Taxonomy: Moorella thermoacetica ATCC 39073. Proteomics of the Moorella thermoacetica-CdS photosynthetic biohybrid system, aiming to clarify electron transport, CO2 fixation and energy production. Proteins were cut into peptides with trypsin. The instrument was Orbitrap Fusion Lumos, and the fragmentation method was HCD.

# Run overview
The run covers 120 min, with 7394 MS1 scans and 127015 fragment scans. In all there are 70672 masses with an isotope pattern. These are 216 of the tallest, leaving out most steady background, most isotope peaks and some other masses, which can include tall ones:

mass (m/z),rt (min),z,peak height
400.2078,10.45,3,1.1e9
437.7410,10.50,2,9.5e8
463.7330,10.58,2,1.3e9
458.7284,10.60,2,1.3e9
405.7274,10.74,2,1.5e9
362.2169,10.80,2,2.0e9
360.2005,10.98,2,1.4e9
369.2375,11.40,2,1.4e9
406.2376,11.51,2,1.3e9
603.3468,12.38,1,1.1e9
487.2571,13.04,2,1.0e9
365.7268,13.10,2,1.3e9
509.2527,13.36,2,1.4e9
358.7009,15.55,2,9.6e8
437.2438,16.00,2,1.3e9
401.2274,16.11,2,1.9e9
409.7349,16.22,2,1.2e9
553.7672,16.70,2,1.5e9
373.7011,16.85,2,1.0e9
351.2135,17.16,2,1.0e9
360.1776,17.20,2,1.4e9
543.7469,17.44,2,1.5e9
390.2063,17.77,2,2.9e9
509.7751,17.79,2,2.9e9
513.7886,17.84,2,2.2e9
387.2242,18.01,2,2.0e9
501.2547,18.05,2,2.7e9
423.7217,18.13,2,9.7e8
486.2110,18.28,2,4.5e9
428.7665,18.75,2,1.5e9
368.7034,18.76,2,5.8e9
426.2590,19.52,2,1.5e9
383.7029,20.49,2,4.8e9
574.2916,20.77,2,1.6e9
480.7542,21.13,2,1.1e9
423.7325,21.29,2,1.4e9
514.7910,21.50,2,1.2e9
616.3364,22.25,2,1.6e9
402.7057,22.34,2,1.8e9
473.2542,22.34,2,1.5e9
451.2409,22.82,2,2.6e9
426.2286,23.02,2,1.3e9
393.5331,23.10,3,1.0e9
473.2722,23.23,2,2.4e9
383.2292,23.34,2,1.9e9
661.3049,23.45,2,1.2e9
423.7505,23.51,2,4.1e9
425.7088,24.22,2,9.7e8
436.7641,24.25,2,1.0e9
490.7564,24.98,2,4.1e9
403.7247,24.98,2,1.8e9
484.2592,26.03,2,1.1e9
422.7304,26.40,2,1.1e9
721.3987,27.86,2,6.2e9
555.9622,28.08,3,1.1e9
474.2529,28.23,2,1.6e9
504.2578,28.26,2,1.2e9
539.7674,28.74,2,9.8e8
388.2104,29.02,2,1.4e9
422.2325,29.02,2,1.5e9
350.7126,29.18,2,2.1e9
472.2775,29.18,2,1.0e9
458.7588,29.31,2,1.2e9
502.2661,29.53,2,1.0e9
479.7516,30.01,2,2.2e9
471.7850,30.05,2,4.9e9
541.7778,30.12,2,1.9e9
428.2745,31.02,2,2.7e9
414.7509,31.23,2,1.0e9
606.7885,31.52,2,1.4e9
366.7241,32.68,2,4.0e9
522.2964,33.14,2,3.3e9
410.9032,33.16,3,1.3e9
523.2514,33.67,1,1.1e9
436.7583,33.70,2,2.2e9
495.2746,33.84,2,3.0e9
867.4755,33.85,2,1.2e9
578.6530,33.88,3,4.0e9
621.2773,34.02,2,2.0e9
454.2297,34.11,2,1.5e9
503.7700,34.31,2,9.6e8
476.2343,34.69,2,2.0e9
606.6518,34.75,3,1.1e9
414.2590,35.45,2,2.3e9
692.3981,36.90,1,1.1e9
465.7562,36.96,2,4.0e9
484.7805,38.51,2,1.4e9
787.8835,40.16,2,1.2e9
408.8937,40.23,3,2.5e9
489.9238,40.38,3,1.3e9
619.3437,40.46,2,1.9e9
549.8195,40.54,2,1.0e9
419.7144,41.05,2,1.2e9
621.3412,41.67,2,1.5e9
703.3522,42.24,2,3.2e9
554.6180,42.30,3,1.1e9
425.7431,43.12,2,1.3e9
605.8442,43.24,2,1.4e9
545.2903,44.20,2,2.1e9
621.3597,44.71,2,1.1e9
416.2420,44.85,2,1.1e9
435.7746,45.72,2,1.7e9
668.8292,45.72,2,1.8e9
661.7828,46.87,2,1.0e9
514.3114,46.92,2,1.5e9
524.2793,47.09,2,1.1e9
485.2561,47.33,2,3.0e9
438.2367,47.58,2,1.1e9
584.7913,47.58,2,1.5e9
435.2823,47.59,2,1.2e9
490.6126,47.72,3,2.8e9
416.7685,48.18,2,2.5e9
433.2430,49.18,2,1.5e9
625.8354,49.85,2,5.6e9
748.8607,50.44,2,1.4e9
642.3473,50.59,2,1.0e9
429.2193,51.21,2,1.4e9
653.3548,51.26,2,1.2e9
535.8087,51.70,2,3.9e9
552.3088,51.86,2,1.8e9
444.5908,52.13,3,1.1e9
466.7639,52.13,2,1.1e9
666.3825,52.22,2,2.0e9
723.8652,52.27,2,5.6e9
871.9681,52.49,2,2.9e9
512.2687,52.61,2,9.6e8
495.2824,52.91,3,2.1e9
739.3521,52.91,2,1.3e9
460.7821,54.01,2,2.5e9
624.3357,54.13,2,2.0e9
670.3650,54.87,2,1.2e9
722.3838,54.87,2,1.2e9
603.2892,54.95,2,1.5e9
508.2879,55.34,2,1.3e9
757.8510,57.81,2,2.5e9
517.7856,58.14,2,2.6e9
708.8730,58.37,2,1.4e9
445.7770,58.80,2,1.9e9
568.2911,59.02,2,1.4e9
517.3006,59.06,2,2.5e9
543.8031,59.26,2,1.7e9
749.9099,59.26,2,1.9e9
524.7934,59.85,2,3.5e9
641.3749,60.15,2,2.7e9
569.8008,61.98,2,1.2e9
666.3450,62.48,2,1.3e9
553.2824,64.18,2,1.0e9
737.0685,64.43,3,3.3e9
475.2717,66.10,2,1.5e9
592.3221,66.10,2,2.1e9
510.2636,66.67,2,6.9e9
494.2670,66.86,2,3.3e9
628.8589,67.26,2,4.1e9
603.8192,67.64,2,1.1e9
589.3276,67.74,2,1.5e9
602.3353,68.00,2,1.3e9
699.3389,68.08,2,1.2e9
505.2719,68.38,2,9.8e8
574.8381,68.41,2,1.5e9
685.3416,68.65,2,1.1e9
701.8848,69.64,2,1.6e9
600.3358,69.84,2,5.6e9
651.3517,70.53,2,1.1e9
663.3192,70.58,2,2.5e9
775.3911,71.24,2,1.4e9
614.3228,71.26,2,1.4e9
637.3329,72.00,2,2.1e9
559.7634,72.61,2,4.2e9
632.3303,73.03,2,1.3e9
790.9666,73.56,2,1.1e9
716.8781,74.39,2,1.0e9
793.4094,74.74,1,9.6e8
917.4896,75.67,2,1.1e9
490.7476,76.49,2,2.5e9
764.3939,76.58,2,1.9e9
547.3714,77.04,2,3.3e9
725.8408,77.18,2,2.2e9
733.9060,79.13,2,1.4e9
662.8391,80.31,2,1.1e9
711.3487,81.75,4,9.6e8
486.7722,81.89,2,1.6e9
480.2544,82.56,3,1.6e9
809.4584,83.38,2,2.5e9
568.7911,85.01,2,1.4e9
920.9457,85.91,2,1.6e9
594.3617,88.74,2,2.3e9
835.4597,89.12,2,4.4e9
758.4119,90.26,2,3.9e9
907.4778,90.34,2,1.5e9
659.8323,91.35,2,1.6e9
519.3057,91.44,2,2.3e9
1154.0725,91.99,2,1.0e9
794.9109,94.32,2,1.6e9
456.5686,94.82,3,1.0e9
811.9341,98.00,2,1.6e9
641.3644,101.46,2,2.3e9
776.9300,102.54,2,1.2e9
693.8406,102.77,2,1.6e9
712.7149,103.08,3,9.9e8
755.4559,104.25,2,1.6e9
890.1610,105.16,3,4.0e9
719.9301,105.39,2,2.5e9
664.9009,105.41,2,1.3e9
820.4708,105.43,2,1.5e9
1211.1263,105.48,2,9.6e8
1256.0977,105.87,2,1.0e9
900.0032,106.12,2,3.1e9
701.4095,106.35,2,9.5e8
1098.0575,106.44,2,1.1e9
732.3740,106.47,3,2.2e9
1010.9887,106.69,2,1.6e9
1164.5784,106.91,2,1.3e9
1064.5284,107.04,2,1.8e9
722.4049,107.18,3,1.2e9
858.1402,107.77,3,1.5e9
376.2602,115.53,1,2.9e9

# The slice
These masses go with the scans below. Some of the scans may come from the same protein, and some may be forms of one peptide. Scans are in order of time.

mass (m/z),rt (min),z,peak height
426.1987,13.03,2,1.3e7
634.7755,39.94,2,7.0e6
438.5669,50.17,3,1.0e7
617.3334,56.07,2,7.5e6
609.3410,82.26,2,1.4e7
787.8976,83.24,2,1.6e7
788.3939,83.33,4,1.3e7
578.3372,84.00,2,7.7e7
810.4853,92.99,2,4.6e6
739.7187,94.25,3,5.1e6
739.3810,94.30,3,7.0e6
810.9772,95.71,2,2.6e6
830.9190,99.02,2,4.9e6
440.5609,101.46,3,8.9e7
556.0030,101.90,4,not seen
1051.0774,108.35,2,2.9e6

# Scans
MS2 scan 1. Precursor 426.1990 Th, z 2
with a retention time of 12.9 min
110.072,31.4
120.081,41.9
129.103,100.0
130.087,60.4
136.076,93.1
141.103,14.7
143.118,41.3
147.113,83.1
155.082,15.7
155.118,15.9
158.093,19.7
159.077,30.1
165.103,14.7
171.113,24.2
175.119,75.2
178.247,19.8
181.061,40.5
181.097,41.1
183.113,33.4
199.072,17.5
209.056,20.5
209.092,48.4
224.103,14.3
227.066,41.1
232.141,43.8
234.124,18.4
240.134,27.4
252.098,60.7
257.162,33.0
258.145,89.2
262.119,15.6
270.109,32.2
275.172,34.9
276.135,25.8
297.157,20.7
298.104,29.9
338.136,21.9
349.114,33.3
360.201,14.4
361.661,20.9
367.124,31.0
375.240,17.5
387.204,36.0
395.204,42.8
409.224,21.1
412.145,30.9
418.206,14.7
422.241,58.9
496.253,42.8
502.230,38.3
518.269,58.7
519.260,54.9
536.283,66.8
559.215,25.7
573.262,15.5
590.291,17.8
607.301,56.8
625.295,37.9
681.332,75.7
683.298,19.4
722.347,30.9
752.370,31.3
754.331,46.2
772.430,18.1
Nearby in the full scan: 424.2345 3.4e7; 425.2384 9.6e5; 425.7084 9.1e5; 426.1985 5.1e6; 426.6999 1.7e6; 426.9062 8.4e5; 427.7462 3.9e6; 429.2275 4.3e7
Plausible peptides:
- EPETYGR (prob. 99%)
Protein: 3-dehydroquinate dehydratase (aroQ, Q2RI90)
Ion assignments:
175.119 y1 +R
232.141 y2 +G
395.204 y3 +Y
496.253 y4 +T
625.295 y5 +E
722.347 y6 +P
158.093 y1-NH3
209.092 b2-H2O
338.136 b3-H2O
136.076 Y immonium
Likely co-fragmented peptide: VAYGTAGGR, charge 2, m/z 426.22; its peaks: b2 171.113, y4 360.201, y6 518.269, y7 681.332, y8 752.370

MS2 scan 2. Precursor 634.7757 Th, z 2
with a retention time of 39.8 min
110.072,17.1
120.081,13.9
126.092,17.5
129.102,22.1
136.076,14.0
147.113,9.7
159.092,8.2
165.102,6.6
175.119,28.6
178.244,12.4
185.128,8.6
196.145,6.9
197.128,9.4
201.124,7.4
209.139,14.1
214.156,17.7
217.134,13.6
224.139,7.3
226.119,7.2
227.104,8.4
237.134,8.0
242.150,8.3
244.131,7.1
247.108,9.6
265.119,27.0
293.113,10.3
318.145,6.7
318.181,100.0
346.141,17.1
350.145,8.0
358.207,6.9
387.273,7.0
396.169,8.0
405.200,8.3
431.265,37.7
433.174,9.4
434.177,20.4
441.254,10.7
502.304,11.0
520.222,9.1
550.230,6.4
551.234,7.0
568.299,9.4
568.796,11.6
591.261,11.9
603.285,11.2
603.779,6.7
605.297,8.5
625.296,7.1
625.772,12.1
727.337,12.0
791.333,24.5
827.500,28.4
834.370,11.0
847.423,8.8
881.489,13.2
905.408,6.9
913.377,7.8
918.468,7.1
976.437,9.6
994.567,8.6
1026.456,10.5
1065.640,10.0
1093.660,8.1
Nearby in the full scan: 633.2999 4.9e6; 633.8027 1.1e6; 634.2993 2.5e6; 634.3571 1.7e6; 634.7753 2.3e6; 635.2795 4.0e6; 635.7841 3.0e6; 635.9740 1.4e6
Plausible peptides:
- EYAAGWADKEE (prob. 99%)
Protein: dUTPase (Moth_1060, Q2RJL5)
Ion assignments:
405.200 y3 +KEE
520.222 y4 +D
591.261 y5 +A
834.370 y7 +GW
905.408 y8 +A
976.437 y9 +A
293.113 b2 +EY
346.141 b3-H2O
265.119 a2
625.772 prec-H2O²⁺
136.076 Y immonium
159.092 W immonium
Likely co-fragmented peptide: LGGGRPTLELVR, charge 2, m/z 634.38; its peaks: y1 175.119, y3 387.273, b5 441.254, y7 827.500, b9 881.489, b10 994.567

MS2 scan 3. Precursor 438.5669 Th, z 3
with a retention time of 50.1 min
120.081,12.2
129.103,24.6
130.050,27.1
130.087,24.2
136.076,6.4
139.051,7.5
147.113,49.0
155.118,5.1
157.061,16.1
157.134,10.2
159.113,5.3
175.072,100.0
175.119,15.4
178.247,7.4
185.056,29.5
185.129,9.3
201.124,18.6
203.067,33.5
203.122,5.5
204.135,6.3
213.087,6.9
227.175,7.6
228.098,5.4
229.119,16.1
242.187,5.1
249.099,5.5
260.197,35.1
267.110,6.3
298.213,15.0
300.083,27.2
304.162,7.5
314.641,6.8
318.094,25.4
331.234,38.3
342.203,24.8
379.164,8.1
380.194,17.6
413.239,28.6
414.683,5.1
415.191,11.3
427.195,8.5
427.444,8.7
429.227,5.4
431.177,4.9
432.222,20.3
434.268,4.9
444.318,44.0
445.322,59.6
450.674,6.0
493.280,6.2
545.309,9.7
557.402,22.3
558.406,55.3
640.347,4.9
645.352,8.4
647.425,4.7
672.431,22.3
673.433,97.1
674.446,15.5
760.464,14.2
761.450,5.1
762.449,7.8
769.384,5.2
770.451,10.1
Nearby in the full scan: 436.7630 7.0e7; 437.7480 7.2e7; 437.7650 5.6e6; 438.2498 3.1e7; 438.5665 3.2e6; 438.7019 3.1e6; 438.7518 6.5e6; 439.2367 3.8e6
Plausible peptides:
- LEHIFELQER (prob. 90%)
Protein: dUTPase (Moth_1060, Q2RJL5)
Ion assignments:
175.119 y1 +R
304.162 y2 +E
432.222 y3 +Q
545.309 y4 +L
380.194 b3 +LEH
493.280 b4 +I
640.347 b5 +F
769.384 b6 +E
415.191 y3-NH3
120.081 F immonium
Likely co-fragmented peptide: DSDILAIK, charge 2, m/z 437.75; its peaks: y1 147.113, b2 203.067, y2 260.197, b3 318.094, y3 331.234, b4 431.177, y4 444.318, y5 557.402, y6 672.431

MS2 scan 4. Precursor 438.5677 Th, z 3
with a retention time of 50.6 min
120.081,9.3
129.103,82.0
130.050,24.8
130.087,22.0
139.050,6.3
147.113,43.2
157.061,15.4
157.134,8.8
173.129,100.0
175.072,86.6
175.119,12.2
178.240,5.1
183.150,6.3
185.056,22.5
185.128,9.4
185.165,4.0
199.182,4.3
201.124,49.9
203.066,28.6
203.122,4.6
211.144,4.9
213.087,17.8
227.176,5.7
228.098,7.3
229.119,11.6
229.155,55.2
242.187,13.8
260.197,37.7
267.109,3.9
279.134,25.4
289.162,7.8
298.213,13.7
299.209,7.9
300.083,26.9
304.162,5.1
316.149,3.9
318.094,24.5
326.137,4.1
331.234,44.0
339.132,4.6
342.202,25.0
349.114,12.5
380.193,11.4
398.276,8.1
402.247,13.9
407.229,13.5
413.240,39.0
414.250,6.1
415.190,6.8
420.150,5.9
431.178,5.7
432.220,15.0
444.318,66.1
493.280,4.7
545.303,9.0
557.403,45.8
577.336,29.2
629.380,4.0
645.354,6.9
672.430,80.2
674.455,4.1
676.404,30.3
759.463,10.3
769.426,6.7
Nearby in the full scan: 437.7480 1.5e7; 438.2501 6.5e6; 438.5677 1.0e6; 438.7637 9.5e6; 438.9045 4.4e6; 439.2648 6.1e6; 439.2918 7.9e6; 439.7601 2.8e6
Same precursor as scan 3 and at about the same time. Shared peaks include that scan's b3, b4, y1, y2, y3 and y4.
Plausible peptides:
- LEHIFELQER (prob. 90%)
Protein: dUTPase (Moth_1060, Q2RJL5)
Ion assignments:
175.119 y1 +R
304.162 y2 +E
432.220 y3 +Q
545.303 y4 +L
380.193 b3 +LEH
493.280 b4 +I
415.190 y3-NH3
120.081 F immonium
Likely co-fragmented peptide: DSDILAIK, charge 2, m/z 437.75; its peaks: y1 147.113, b2 203.066, y2 260.197, b3 318.094, y3 331.234, b4 431.178, y4 444.318, y5 557.403, y6 672.430, y7 759.463

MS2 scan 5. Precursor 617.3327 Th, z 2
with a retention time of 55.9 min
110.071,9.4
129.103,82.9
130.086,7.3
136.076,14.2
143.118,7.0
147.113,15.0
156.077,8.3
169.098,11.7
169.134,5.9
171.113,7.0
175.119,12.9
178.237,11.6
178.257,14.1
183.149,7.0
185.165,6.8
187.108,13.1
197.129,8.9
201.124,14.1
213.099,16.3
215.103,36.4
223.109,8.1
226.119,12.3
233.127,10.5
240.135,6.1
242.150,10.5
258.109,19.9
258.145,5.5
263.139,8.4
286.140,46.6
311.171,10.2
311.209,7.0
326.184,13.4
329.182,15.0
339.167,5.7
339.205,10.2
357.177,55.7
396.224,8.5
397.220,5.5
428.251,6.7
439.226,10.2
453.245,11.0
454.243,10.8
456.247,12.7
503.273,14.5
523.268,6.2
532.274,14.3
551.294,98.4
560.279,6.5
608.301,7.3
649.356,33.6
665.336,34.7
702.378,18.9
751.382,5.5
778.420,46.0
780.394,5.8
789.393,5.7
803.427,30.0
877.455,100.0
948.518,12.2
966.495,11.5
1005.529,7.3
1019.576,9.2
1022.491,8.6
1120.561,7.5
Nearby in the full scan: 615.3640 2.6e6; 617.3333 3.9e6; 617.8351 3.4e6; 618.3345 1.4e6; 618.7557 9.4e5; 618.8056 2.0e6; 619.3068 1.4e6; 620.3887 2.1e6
Plausible peptides:
- VDAAVINPGALGH (prob. 99%)
Protein: 3-dehydroquinate dehydratase (aroQ, Q2RI90)
Ion assignments:
156.077 y1 +H
213.099 y2 +G
326.184 y3 +L
397.220 y4 +A
454.243 y5 +G
551.294 y6 +P
665.336 y7 +N
778.420 y8 +I
948.518 y10 +AV
1019.576 y11 +A
215.103 b2 +VD
286.140 b3 +A
357.177 b4 +A
456.247 b5 +V
339.167 b4-H2O
187.108 a2
258.145 a3
329.182 a4
428.251 a5
226.119 PGA internal
242.150 AAV internal
258.109 DAA internal
339.205 PGAL internal
396.224 PGALG internal
110.071 H immonium

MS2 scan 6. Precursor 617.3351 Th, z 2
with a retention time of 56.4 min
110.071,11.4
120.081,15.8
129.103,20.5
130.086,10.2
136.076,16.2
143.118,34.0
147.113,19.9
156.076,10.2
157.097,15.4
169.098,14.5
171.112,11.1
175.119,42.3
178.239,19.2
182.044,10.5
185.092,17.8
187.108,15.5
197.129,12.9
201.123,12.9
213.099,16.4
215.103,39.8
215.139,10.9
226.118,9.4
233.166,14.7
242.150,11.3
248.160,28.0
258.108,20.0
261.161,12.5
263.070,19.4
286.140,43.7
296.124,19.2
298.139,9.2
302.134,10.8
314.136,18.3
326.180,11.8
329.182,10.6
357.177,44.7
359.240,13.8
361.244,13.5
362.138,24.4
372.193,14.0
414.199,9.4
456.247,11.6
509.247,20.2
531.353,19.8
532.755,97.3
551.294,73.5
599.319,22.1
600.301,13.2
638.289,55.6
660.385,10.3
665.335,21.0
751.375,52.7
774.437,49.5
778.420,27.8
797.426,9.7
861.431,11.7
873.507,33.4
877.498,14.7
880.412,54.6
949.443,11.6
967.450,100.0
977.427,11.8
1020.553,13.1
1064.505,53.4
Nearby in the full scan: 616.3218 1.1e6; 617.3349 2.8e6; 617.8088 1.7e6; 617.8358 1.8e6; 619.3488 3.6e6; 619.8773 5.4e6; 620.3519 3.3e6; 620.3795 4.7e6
Same precursor as scan 5. Shared peaks include that scan's b4, b5, y1, y2, y3, y6, y7 and y8.
Plausible peptides:
- VDAAVINPGALGH (prob. 99%)
Protein: 3-dehydroquinate dehydratase (aroQ, Q2RI90)
Ion assignments:
156.076 y1 +H
213.099 y2 +G
326.180 y3 +L
551.294 y6 +PGA
665.335 y7 +N
778.420 y8 +I
877.498 y9 +V
215.103 b2 +VD
286.140 b3 +A
357.177 b4 +A
456.247 b5 +V
187.108 a2
329.182 a4
226.118 PGA internal
242.150 AAV internal
258.108 DAA internal
110.071 H immonium

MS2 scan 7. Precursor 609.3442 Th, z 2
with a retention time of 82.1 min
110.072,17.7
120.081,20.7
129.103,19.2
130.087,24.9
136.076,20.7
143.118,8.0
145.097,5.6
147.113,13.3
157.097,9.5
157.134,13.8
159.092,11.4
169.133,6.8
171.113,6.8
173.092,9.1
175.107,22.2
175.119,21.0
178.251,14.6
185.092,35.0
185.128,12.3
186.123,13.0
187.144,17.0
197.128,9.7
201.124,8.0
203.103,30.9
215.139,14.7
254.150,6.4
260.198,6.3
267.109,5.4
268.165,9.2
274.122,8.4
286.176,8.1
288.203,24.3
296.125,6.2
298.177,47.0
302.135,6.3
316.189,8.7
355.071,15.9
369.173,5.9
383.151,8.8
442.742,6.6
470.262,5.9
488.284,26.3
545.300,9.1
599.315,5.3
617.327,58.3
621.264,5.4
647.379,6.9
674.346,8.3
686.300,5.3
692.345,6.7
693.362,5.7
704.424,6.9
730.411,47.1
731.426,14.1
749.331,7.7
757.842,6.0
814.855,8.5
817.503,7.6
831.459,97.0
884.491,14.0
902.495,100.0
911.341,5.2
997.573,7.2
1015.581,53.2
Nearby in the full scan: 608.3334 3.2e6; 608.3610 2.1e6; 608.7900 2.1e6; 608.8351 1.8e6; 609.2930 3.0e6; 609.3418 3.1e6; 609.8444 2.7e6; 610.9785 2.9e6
Plausible peptides:
- TTLATIEAELR (prob. 90%)
Protein: 3-dehydroquinate dehydratase (aroQ, Q2RI90)
Ion assignments:
175.119 y1 +R
288.203 y2 +L
488.284 y4 +AE
617.327 y5 +E
831.459 y7 +TI
902.495 y8 +A
1015.581 y9 +L
203.103 b2 +TT
316.189 b3 +L
599.315 y5-H2O
884.491 y8-H2O
442.742 y8-H2O²⁺
997.573 y9-H2O
185.092 b2-H2O
298.177 b3-H2O
470.262 b5-H2O
175.107 a2
145.097 AT-CO internal
157.134 LA-CO internal
173.092 AT internal
185.128 LA internal
187.144 TL-CO internal
197.128 TL-H2O internal
215.139 TL internal
268.165 TLA-H2O internal
286.176 TLA internal

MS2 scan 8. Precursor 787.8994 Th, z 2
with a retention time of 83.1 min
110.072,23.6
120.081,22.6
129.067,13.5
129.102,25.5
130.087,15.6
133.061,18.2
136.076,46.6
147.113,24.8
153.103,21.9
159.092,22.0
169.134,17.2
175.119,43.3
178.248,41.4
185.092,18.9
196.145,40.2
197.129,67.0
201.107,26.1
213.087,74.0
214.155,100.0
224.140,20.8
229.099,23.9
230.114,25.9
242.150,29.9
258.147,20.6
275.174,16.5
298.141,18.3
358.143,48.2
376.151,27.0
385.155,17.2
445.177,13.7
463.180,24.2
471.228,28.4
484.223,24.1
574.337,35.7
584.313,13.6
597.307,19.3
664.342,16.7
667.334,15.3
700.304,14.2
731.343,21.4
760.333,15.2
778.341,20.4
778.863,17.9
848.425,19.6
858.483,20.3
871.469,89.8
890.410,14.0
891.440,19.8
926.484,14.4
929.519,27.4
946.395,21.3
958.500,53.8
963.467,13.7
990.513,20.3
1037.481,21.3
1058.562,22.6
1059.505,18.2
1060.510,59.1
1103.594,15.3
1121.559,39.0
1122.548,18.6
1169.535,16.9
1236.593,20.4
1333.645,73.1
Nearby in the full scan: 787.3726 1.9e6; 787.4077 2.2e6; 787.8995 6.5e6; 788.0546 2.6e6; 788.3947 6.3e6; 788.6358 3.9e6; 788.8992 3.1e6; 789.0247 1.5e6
Plausible peptides:
- QLPDYSPAEWIQK (prob. 99%)
Protein: dUTPase (Moth_1060, Q2RJL5)
Ion assignments:
147.113 y1 +K
275.174 y2 +Q
574.337 y4 +WI
871.469 y7 +PAE
958.500 y8 +S
1121.559 y9 +Y
1236.593 y10 +D
1333.645 y11 +P
242.150 b2 +QL
129.102 y1-H2O
130.087 y1-NH3
258.147 y2-NH3
224.140 b2-H2O
1169.535 b10-H2O
214.155 a2
298.141 PAE internal
376.151 PDY internal
463.180 PDYS internal
484.223 PAEW internal
597.307 PAEWI internal
136.076 Y immonium
159.092 W immonium

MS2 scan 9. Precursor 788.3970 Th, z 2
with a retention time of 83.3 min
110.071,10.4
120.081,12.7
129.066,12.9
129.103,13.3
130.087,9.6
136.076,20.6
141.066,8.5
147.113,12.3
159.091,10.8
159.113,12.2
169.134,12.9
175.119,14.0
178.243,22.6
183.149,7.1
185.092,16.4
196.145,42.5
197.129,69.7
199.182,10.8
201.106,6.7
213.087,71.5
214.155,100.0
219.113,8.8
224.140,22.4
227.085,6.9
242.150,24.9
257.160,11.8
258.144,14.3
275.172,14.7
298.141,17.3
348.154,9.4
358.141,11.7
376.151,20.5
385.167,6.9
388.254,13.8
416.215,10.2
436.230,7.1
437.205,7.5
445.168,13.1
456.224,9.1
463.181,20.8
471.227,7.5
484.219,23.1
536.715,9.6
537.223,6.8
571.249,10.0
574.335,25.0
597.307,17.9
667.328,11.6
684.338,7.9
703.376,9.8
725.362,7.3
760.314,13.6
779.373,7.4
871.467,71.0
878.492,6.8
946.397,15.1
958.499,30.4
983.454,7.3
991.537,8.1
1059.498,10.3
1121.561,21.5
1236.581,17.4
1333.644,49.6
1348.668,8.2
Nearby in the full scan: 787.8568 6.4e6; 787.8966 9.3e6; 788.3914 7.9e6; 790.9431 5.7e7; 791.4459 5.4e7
Plausible peptides:
- QLPDYSPAEWIQK with an M+1 precursor (prob. 99%)
Protein: dUTPase (Moth_1060, Q2RJL5)
Ion assignments:
147.113 y1 +K
275.172 y2 +Q
388.254 y3 +I
574.335 y4 +W
703.376 y5 +E
871.467 y7 +PA
958.499 y8 +S
1121.561 y9 +Y
1236.581 y10 +D
1333.644 y11 +P
667.328 y11²⁺
242.150 b2 +QL
129.103 y1-H2O
130.087 y1-NH3
257.160 y2-H2O
258.144 y2-NH3
224.140 b2-H2O
437.205 b4-NH3
983.454 b9-H2O
214.155 a2
185.092 SP internal
213.087 PD internal
298.141 PAE internal
348.154 YSP internal
376.151 PDY internal
463.181 PDYS internal
484.219 PAEW internal
597.307 PAEWI internal
725.362 PAEWIQ internal
136.076 Y immonium
159.091 W immonium

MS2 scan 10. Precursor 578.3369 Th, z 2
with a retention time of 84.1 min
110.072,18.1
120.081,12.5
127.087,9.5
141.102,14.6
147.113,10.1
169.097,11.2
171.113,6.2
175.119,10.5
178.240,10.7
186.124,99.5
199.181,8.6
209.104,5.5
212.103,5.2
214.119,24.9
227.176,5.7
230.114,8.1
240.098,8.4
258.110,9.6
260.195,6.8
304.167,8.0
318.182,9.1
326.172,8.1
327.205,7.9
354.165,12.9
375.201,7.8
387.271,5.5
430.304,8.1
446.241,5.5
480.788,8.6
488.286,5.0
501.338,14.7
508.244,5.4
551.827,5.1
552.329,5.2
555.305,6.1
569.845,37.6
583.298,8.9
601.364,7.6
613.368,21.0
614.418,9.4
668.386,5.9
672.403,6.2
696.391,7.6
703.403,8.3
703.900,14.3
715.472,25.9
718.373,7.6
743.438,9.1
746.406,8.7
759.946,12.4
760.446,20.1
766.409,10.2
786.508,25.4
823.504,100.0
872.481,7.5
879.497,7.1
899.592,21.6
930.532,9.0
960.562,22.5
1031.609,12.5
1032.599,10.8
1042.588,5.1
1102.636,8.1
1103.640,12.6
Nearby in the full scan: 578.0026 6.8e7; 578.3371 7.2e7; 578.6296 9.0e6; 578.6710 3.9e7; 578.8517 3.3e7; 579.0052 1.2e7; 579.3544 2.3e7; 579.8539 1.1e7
Plausible peptides:
- LGLEAAIELAR (prob. 90%)
Protein: 3-dehydroquinate dehydratase (aroQ, Q2RI90)
Ion assignments:
175.119 y1 +R
488.286 y4 +ELA
601.364 y5 +I
672.403 y6 +A
743.438 y7 +A
872.481 y8 +E
1042.588 y10 +GL
171.113 b2 +LG
Likely co-fragmented peptide: QELATIAGLLK, charge 2, m/z 578.85; its peaks: y1 147.113, b2 258.110, y2 260.195, y4 430.304, y5 501.338, y6 614.418, y7 715.472, y8 786.508, y9 899.592

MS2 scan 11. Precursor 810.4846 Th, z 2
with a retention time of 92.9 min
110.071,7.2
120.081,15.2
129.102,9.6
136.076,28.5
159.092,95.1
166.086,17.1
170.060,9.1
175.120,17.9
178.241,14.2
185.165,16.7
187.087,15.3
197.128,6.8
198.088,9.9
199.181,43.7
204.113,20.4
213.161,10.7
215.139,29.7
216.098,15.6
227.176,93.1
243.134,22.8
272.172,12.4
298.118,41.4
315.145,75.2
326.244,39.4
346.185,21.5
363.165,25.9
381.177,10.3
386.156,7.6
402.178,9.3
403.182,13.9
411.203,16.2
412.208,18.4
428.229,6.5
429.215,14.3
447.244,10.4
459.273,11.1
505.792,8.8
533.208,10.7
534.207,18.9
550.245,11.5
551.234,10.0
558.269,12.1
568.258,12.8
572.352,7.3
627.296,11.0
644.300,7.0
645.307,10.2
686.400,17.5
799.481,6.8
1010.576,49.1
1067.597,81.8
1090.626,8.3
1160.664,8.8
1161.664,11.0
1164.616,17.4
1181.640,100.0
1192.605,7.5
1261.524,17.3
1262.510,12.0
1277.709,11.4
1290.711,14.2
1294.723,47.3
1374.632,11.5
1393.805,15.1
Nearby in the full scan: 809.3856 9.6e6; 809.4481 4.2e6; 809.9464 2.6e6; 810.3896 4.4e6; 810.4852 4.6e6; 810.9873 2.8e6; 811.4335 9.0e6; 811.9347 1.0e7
Plausible peptides:
- ILVINGPNLNLLGNR (prob. 99%)
Protein: 3-dehydroquinate dehydratase (aroQ, Q2RI90)
Ion assignments:
175.120 y1 +R
346.185 y3 +GN
459.273 y4 +L
572.352 y5 +L
686.400 y6 +N
799.481 y7 +L
1010.576 y9 +PN
505.792 y9²⁺
1067.597 y10 +G
1181.640 y11 +N
1294.723 y12 +I
1393.805 y13 +V
227.176 b2 +IL
326.244 b3 +V
1164.616 y11-NH3
1277.709 y12-NH3
199.181 a2
185.165 LV-CO internal
213.161 LV internal

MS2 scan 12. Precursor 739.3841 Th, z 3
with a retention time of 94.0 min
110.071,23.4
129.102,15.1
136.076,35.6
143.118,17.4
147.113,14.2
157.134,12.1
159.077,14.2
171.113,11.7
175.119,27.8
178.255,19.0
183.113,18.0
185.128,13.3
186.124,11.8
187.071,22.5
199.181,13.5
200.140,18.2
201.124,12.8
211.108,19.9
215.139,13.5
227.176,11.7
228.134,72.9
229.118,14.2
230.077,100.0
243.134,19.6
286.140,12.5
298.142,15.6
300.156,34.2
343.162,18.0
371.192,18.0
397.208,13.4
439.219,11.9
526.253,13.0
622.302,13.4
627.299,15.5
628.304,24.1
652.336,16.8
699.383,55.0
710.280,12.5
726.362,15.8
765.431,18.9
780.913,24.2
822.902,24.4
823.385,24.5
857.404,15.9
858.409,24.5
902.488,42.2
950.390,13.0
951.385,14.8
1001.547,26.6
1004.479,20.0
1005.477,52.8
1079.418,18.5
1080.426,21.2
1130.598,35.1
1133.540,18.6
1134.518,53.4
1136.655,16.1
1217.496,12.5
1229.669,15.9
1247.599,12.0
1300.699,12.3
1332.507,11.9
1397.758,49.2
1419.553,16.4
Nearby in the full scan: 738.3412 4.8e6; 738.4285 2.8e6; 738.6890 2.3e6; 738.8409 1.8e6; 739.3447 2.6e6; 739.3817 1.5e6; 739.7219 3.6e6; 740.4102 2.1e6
Plausible peptides:
- DALAAVDYPAVEVHLSNIYR (prob. 99%)
Protein: 3-dehydroquinate dehydratase (aroQ, Q2RI90)
Ion assignments:
175.119 y1 +R
652.336 y5
765.431 y6 +L
902.488 y7 +H
1001.547 y8 +V
1130.598 y9 +E
1229.669 y10 +V
1300.699 y11 +A
1397.758 y12 +P
699.383 y12²⁺
780.913 y13²⁺ +Y
187.071 b2 +DA
300.156 b3 +L
371.192 b4 +A
726.362 b14²⁺
159.077 a2
286.140 AVD internal
397.208 PAVE internal
110.071 H immonium
136.076 Y immonium

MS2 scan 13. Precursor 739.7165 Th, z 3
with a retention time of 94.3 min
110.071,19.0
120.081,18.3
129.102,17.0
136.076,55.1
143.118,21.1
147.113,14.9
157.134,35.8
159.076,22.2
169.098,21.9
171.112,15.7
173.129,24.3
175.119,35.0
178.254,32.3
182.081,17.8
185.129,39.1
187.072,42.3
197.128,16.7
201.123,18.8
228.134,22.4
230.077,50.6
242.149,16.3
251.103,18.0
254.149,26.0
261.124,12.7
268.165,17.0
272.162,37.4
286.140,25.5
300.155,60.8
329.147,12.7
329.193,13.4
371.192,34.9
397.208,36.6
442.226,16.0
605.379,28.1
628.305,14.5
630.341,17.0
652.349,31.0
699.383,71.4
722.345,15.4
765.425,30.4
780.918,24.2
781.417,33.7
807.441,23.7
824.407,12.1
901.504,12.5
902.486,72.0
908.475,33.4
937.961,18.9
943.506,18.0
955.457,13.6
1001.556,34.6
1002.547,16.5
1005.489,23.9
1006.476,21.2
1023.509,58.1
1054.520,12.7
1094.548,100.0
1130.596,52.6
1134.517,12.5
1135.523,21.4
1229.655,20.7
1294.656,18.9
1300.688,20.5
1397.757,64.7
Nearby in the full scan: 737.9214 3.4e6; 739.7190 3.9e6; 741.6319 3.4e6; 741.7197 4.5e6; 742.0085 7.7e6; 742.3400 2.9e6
Plausible peptides:
- DALAAVDYPAVEVHLSNIYR with an M+1 precursor (prob. 99%)
Protein: 3-dehydroquinate dehydratase (aroQ, Q2RI90)
Ion assignments:
175.119 y1 +R
652.349 y5
765.425 y6 +L
902.486 y7 +H
1001.556 y8 +V
1130.596 y9 +E
1229.655 y10 +V
1300.688 y11 +A
1397.757 y12 +P
699.383 y12²⁺
780.918 y13²⁺ +Y
187.072 b2 +DA
300.155 b3 +L
371.192 b4 +A
442.226 b5 +A
159.076 a2
272.162 a3
143.118 AV-CO internal
157.134 AL-CO internal
169.098 PA internal
171.112 AV internal
173.129 LS-CO internal
185.129 AL internal
201.123 LS internal
228.134 NI internal
242.149 AAV internal
261.124 YP internal
268.165 PAV internal
286.140 AVD internal
397.208 PAVE internal
110.071 H immonium
136.076 Y immonium
781.417 y13²⁺ isotope

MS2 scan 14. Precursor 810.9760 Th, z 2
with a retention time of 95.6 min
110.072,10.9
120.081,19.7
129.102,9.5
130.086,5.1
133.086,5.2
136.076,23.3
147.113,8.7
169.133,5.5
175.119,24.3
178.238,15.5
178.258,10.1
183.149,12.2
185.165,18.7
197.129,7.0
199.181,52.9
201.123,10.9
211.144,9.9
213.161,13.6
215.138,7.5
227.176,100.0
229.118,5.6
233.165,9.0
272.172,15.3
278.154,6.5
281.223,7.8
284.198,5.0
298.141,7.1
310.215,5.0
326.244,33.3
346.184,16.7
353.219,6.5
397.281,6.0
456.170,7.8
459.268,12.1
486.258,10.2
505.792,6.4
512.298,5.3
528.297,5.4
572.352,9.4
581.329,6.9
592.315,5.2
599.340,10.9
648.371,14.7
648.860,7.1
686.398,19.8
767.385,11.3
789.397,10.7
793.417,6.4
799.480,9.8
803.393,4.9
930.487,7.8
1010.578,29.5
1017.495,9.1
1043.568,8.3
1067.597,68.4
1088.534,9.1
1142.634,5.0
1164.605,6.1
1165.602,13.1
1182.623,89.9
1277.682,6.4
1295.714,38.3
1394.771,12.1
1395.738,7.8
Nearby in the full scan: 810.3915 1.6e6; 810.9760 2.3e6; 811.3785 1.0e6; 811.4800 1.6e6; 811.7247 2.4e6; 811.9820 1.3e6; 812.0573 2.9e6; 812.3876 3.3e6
Against scan 11, this peptide measures about 0.98 Da heavier. Shared peaks include that scan's y3, y4, y5, y6, y7, y9, y9²⁺ and y10. Shifted by that mass: scan 11's y11 to 1182.623, y12 to 1295.714, y13 to 1394.771.
Plausible peptides:
- ILVIN[+0.9840]GPNLNLLGNR (prob. 99%)
Protein: 3-dehydroquinate dehydratase (aroQ, Q2RI90)
Ion assignments:
175.119 y1 +R
346.184 y3 +GN
459.268 y4 +L
572.352 y5 +L
686.398 y6 +N
799.480 y7 +L
1010.578 y9 +PN
505.792 y9²⁺
1067.597 y10 +G
1182.623 y11 +N[+0.9840]
1295.714 y12 +I
1394.771 y13 +V
227.176 b2 +IL
326.244 b3 +V
1165.602 y11-NH3
199.181 a2
185.165 LV-CO internal
201.123 IN[+0.9840]-CO internal
213.161 LV internal
229.118 IN[+0.9840] internal
284.198 LLG internal

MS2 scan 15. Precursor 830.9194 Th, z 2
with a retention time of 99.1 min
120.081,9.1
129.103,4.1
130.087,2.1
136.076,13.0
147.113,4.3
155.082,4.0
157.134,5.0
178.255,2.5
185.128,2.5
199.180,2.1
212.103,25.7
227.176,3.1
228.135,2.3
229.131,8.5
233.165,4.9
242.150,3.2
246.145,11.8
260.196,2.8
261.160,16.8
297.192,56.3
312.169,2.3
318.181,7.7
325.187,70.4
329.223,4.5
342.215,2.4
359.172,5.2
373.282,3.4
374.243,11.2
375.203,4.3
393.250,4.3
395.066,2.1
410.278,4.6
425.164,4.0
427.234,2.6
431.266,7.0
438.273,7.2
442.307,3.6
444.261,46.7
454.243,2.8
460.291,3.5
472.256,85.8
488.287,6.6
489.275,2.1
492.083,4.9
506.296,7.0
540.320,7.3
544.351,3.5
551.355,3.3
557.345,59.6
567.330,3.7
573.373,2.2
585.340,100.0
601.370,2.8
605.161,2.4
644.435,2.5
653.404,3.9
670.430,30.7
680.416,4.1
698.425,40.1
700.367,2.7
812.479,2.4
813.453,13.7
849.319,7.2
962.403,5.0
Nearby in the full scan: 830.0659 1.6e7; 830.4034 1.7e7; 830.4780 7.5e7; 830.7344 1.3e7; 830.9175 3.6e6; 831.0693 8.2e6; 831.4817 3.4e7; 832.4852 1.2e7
Plausible peptides:
- AGITAEDFYQAYLAK (prob. 60%)
Protein: dUTPase (Moth_1060, Q2RJL5), if the peptide is right
Ion assignments:
147.113 y1 +K
242.150 b3 +AGI
129.103 y1-H2O
130.087 y1-NH3
325.187 b4-H2O
120.081 F immonium
136.076 Y immonium

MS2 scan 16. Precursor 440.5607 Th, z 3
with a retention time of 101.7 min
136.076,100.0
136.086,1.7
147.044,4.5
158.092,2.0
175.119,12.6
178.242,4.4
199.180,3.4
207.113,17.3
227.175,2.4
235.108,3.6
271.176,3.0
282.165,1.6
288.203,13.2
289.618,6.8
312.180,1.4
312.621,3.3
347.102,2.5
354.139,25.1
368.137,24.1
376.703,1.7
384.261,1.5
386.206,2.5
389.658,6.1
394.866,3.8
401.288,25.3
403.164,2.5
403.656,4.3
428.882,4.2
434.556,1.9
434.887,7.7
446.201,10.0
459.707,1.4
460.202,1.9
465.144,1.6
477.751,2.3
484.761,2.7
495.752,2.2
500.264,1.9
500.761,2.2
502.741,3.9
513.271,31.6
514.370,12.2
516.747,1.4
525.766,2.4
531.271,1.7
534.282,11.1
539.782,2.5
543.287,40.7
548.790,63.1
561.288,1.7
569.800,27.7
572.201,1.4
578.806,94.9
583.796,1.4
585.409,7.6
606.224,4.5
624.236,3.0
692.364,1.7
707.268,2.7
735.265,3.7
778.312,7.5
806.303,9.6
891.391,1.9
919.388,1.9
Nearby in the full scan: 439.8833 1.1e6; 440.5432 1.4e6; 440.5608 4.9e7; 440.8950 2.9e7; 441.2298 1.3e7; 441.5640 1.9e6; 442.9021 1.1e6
Plausible peptides: no peptide assigned

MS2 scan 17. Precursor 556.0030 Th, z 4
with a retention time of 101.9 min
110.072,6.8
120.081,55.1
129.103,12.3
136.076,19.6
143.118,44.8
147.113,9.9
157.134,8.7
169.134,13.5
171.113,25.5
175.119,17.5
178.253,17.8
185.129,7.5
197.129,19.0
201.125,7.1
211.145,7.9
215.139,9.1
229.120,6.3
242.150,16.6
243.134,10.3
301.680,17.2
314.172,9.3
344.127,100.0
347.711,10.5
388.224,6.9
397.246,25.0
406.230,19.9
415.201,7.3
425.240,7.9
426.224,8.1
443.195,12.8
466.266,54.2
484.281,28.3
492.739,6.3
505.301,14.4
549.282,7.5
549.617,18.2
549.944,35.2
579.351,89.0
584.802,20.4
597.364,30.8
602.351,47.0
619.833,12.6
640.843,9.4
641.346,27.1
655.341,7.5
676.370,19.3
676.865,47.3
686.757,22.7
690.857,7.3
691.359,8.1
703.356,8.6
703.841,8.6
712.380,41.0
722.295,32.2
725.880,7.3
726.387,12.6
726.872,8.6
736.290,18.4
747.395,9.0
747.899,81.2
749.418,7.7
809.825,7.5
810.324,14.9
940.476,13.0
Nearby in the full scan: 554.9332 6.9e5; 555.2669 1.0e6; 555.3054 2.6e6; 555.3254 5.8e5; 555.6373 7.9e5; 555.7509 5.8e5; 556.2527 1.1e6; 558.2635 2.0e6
Plausible peptides: no reliable match

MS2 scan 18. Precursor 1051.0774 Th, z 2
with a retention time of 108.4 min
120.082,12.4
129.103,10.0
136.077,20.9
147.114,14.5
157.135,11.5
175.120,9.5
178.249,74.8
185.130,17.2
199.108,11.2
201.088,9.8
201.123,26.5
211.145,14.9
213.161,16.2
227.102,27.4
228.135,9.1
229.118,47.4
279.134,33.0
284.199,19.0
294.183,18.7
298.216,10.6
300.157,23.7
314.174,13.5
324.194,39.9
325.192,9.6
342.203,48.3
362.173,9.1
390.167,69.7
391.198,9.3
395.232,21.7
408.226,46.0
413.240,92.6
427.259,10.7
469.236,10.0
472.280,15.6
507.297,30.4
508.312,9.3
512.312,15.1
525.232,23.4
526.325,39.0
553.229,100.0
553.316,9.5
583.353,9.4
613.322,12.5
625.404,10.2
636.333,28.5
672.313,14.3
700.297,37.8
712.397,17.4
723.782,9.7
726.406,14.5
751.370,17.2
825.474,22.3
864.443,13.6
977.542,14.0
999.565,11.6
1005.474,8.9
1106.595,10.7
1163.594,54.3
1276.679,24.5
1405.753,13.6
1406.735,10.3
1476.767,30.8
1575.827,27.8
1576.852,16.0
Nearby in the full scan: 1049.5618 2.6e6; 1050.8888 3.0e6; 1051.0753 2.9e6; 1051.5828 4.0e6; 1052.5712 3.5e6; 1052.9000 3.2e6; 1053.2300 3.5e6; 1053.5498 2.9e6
Plausible peptides:
- EVLAIVAELGELLDEVNFK (prob. 99%)
Protein: dUTPase (Moth_1060, Q2RJL5)
Ion assignments:
147.114 y1 +K
294.183 y2 +F
408.226 y3 +N
507.297 y4 +V
636.333 y5 +E
751.370 y6 +D
864.443 y7 +L
977.542 y8 +L
1106.595 y9 +E
1163.594 y10 +G
1276.679 y11 +L
1476.767 y13 +AE
1575.827 y14 +V
229.118 b2 +EV
342.203 b3 +L
413.240 b4 +A
526.325 b5 +I
625.404 b6 +V
825.474 b8 +AE
129.103 y1-H2O
391.198 y3-NH3
324.194 b3-H2O
395.232 b4-H2O
508.312 b5-H2O
1576.852 b15-H2O
201.123 a2
157.135 LA-CO internal
185.130 LA internal
201.088 AE internal
213.161 VL internal
284.199 VLA internal
300.157 VAE internal
314.174 AEL internal
120.082 F immonium

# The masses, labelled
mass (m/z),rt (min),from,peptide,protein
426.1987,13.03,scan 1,EPETYGR,aroQ
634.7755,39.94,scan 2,EYAAGWADKEE,dUTPase (Q2RJL5)
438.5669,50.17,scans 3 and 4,LEHIFELQER,dUTPase (Q2RJL5)
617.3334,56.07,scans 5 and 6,VDAAVINPGALGH,aroQ
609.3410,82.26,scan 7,TTLATIEAELR,aroQ
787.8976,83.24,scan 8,QLPDYSPAEWIQK,dUTPase (Q2RJL5)
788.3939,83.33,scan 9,QLPDYSPAEWIQK with an M+1 precursor,dUTPase (Q2RJL5)
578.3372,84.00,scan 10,LGLEAAIELAR,aroQ
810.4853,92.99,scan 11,ILVINGPNLNLLGNR,aroQ
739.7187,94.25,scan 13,DALAAVDYPAVEVHLSNIYR with an M+1 precursor,aroQ
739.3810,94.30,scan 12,DALAAVDYPAVEVHLSNIYR,aroQ
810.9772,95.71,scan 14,ILVIN[+0.9840]GPNLNLLGNR,aroQ
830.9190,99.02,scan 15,AGITAEDFYQAYLAK (uncertain),"dUTPase (Q2RJL5), if the peptide is right"
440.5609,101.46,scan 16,no label,-
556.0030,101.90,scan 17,no label,-
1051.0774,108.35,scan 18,EVLAIVAELGELLDEVNFK,dUTPase (Q2RJL5)

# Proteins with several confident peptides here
- Scans 1, 5, 6, 7, 10, 11, 12, 13 and 14: 6 peptides of 3-dehydroquinate dehydratase (aroQ, Q2RI90). These scans cover residues 3-35, 67-79, 86-105 and 133-143 of its 156 residues.
- Scans 2, 3, 4, 8, 9 and 18: 4 peptides of dUTPase (Moth_1060, Q2RJL5). These scans cover residues 25-34, 44-75 and 136-146 of its 146 residues. Scan 15 may belong here too.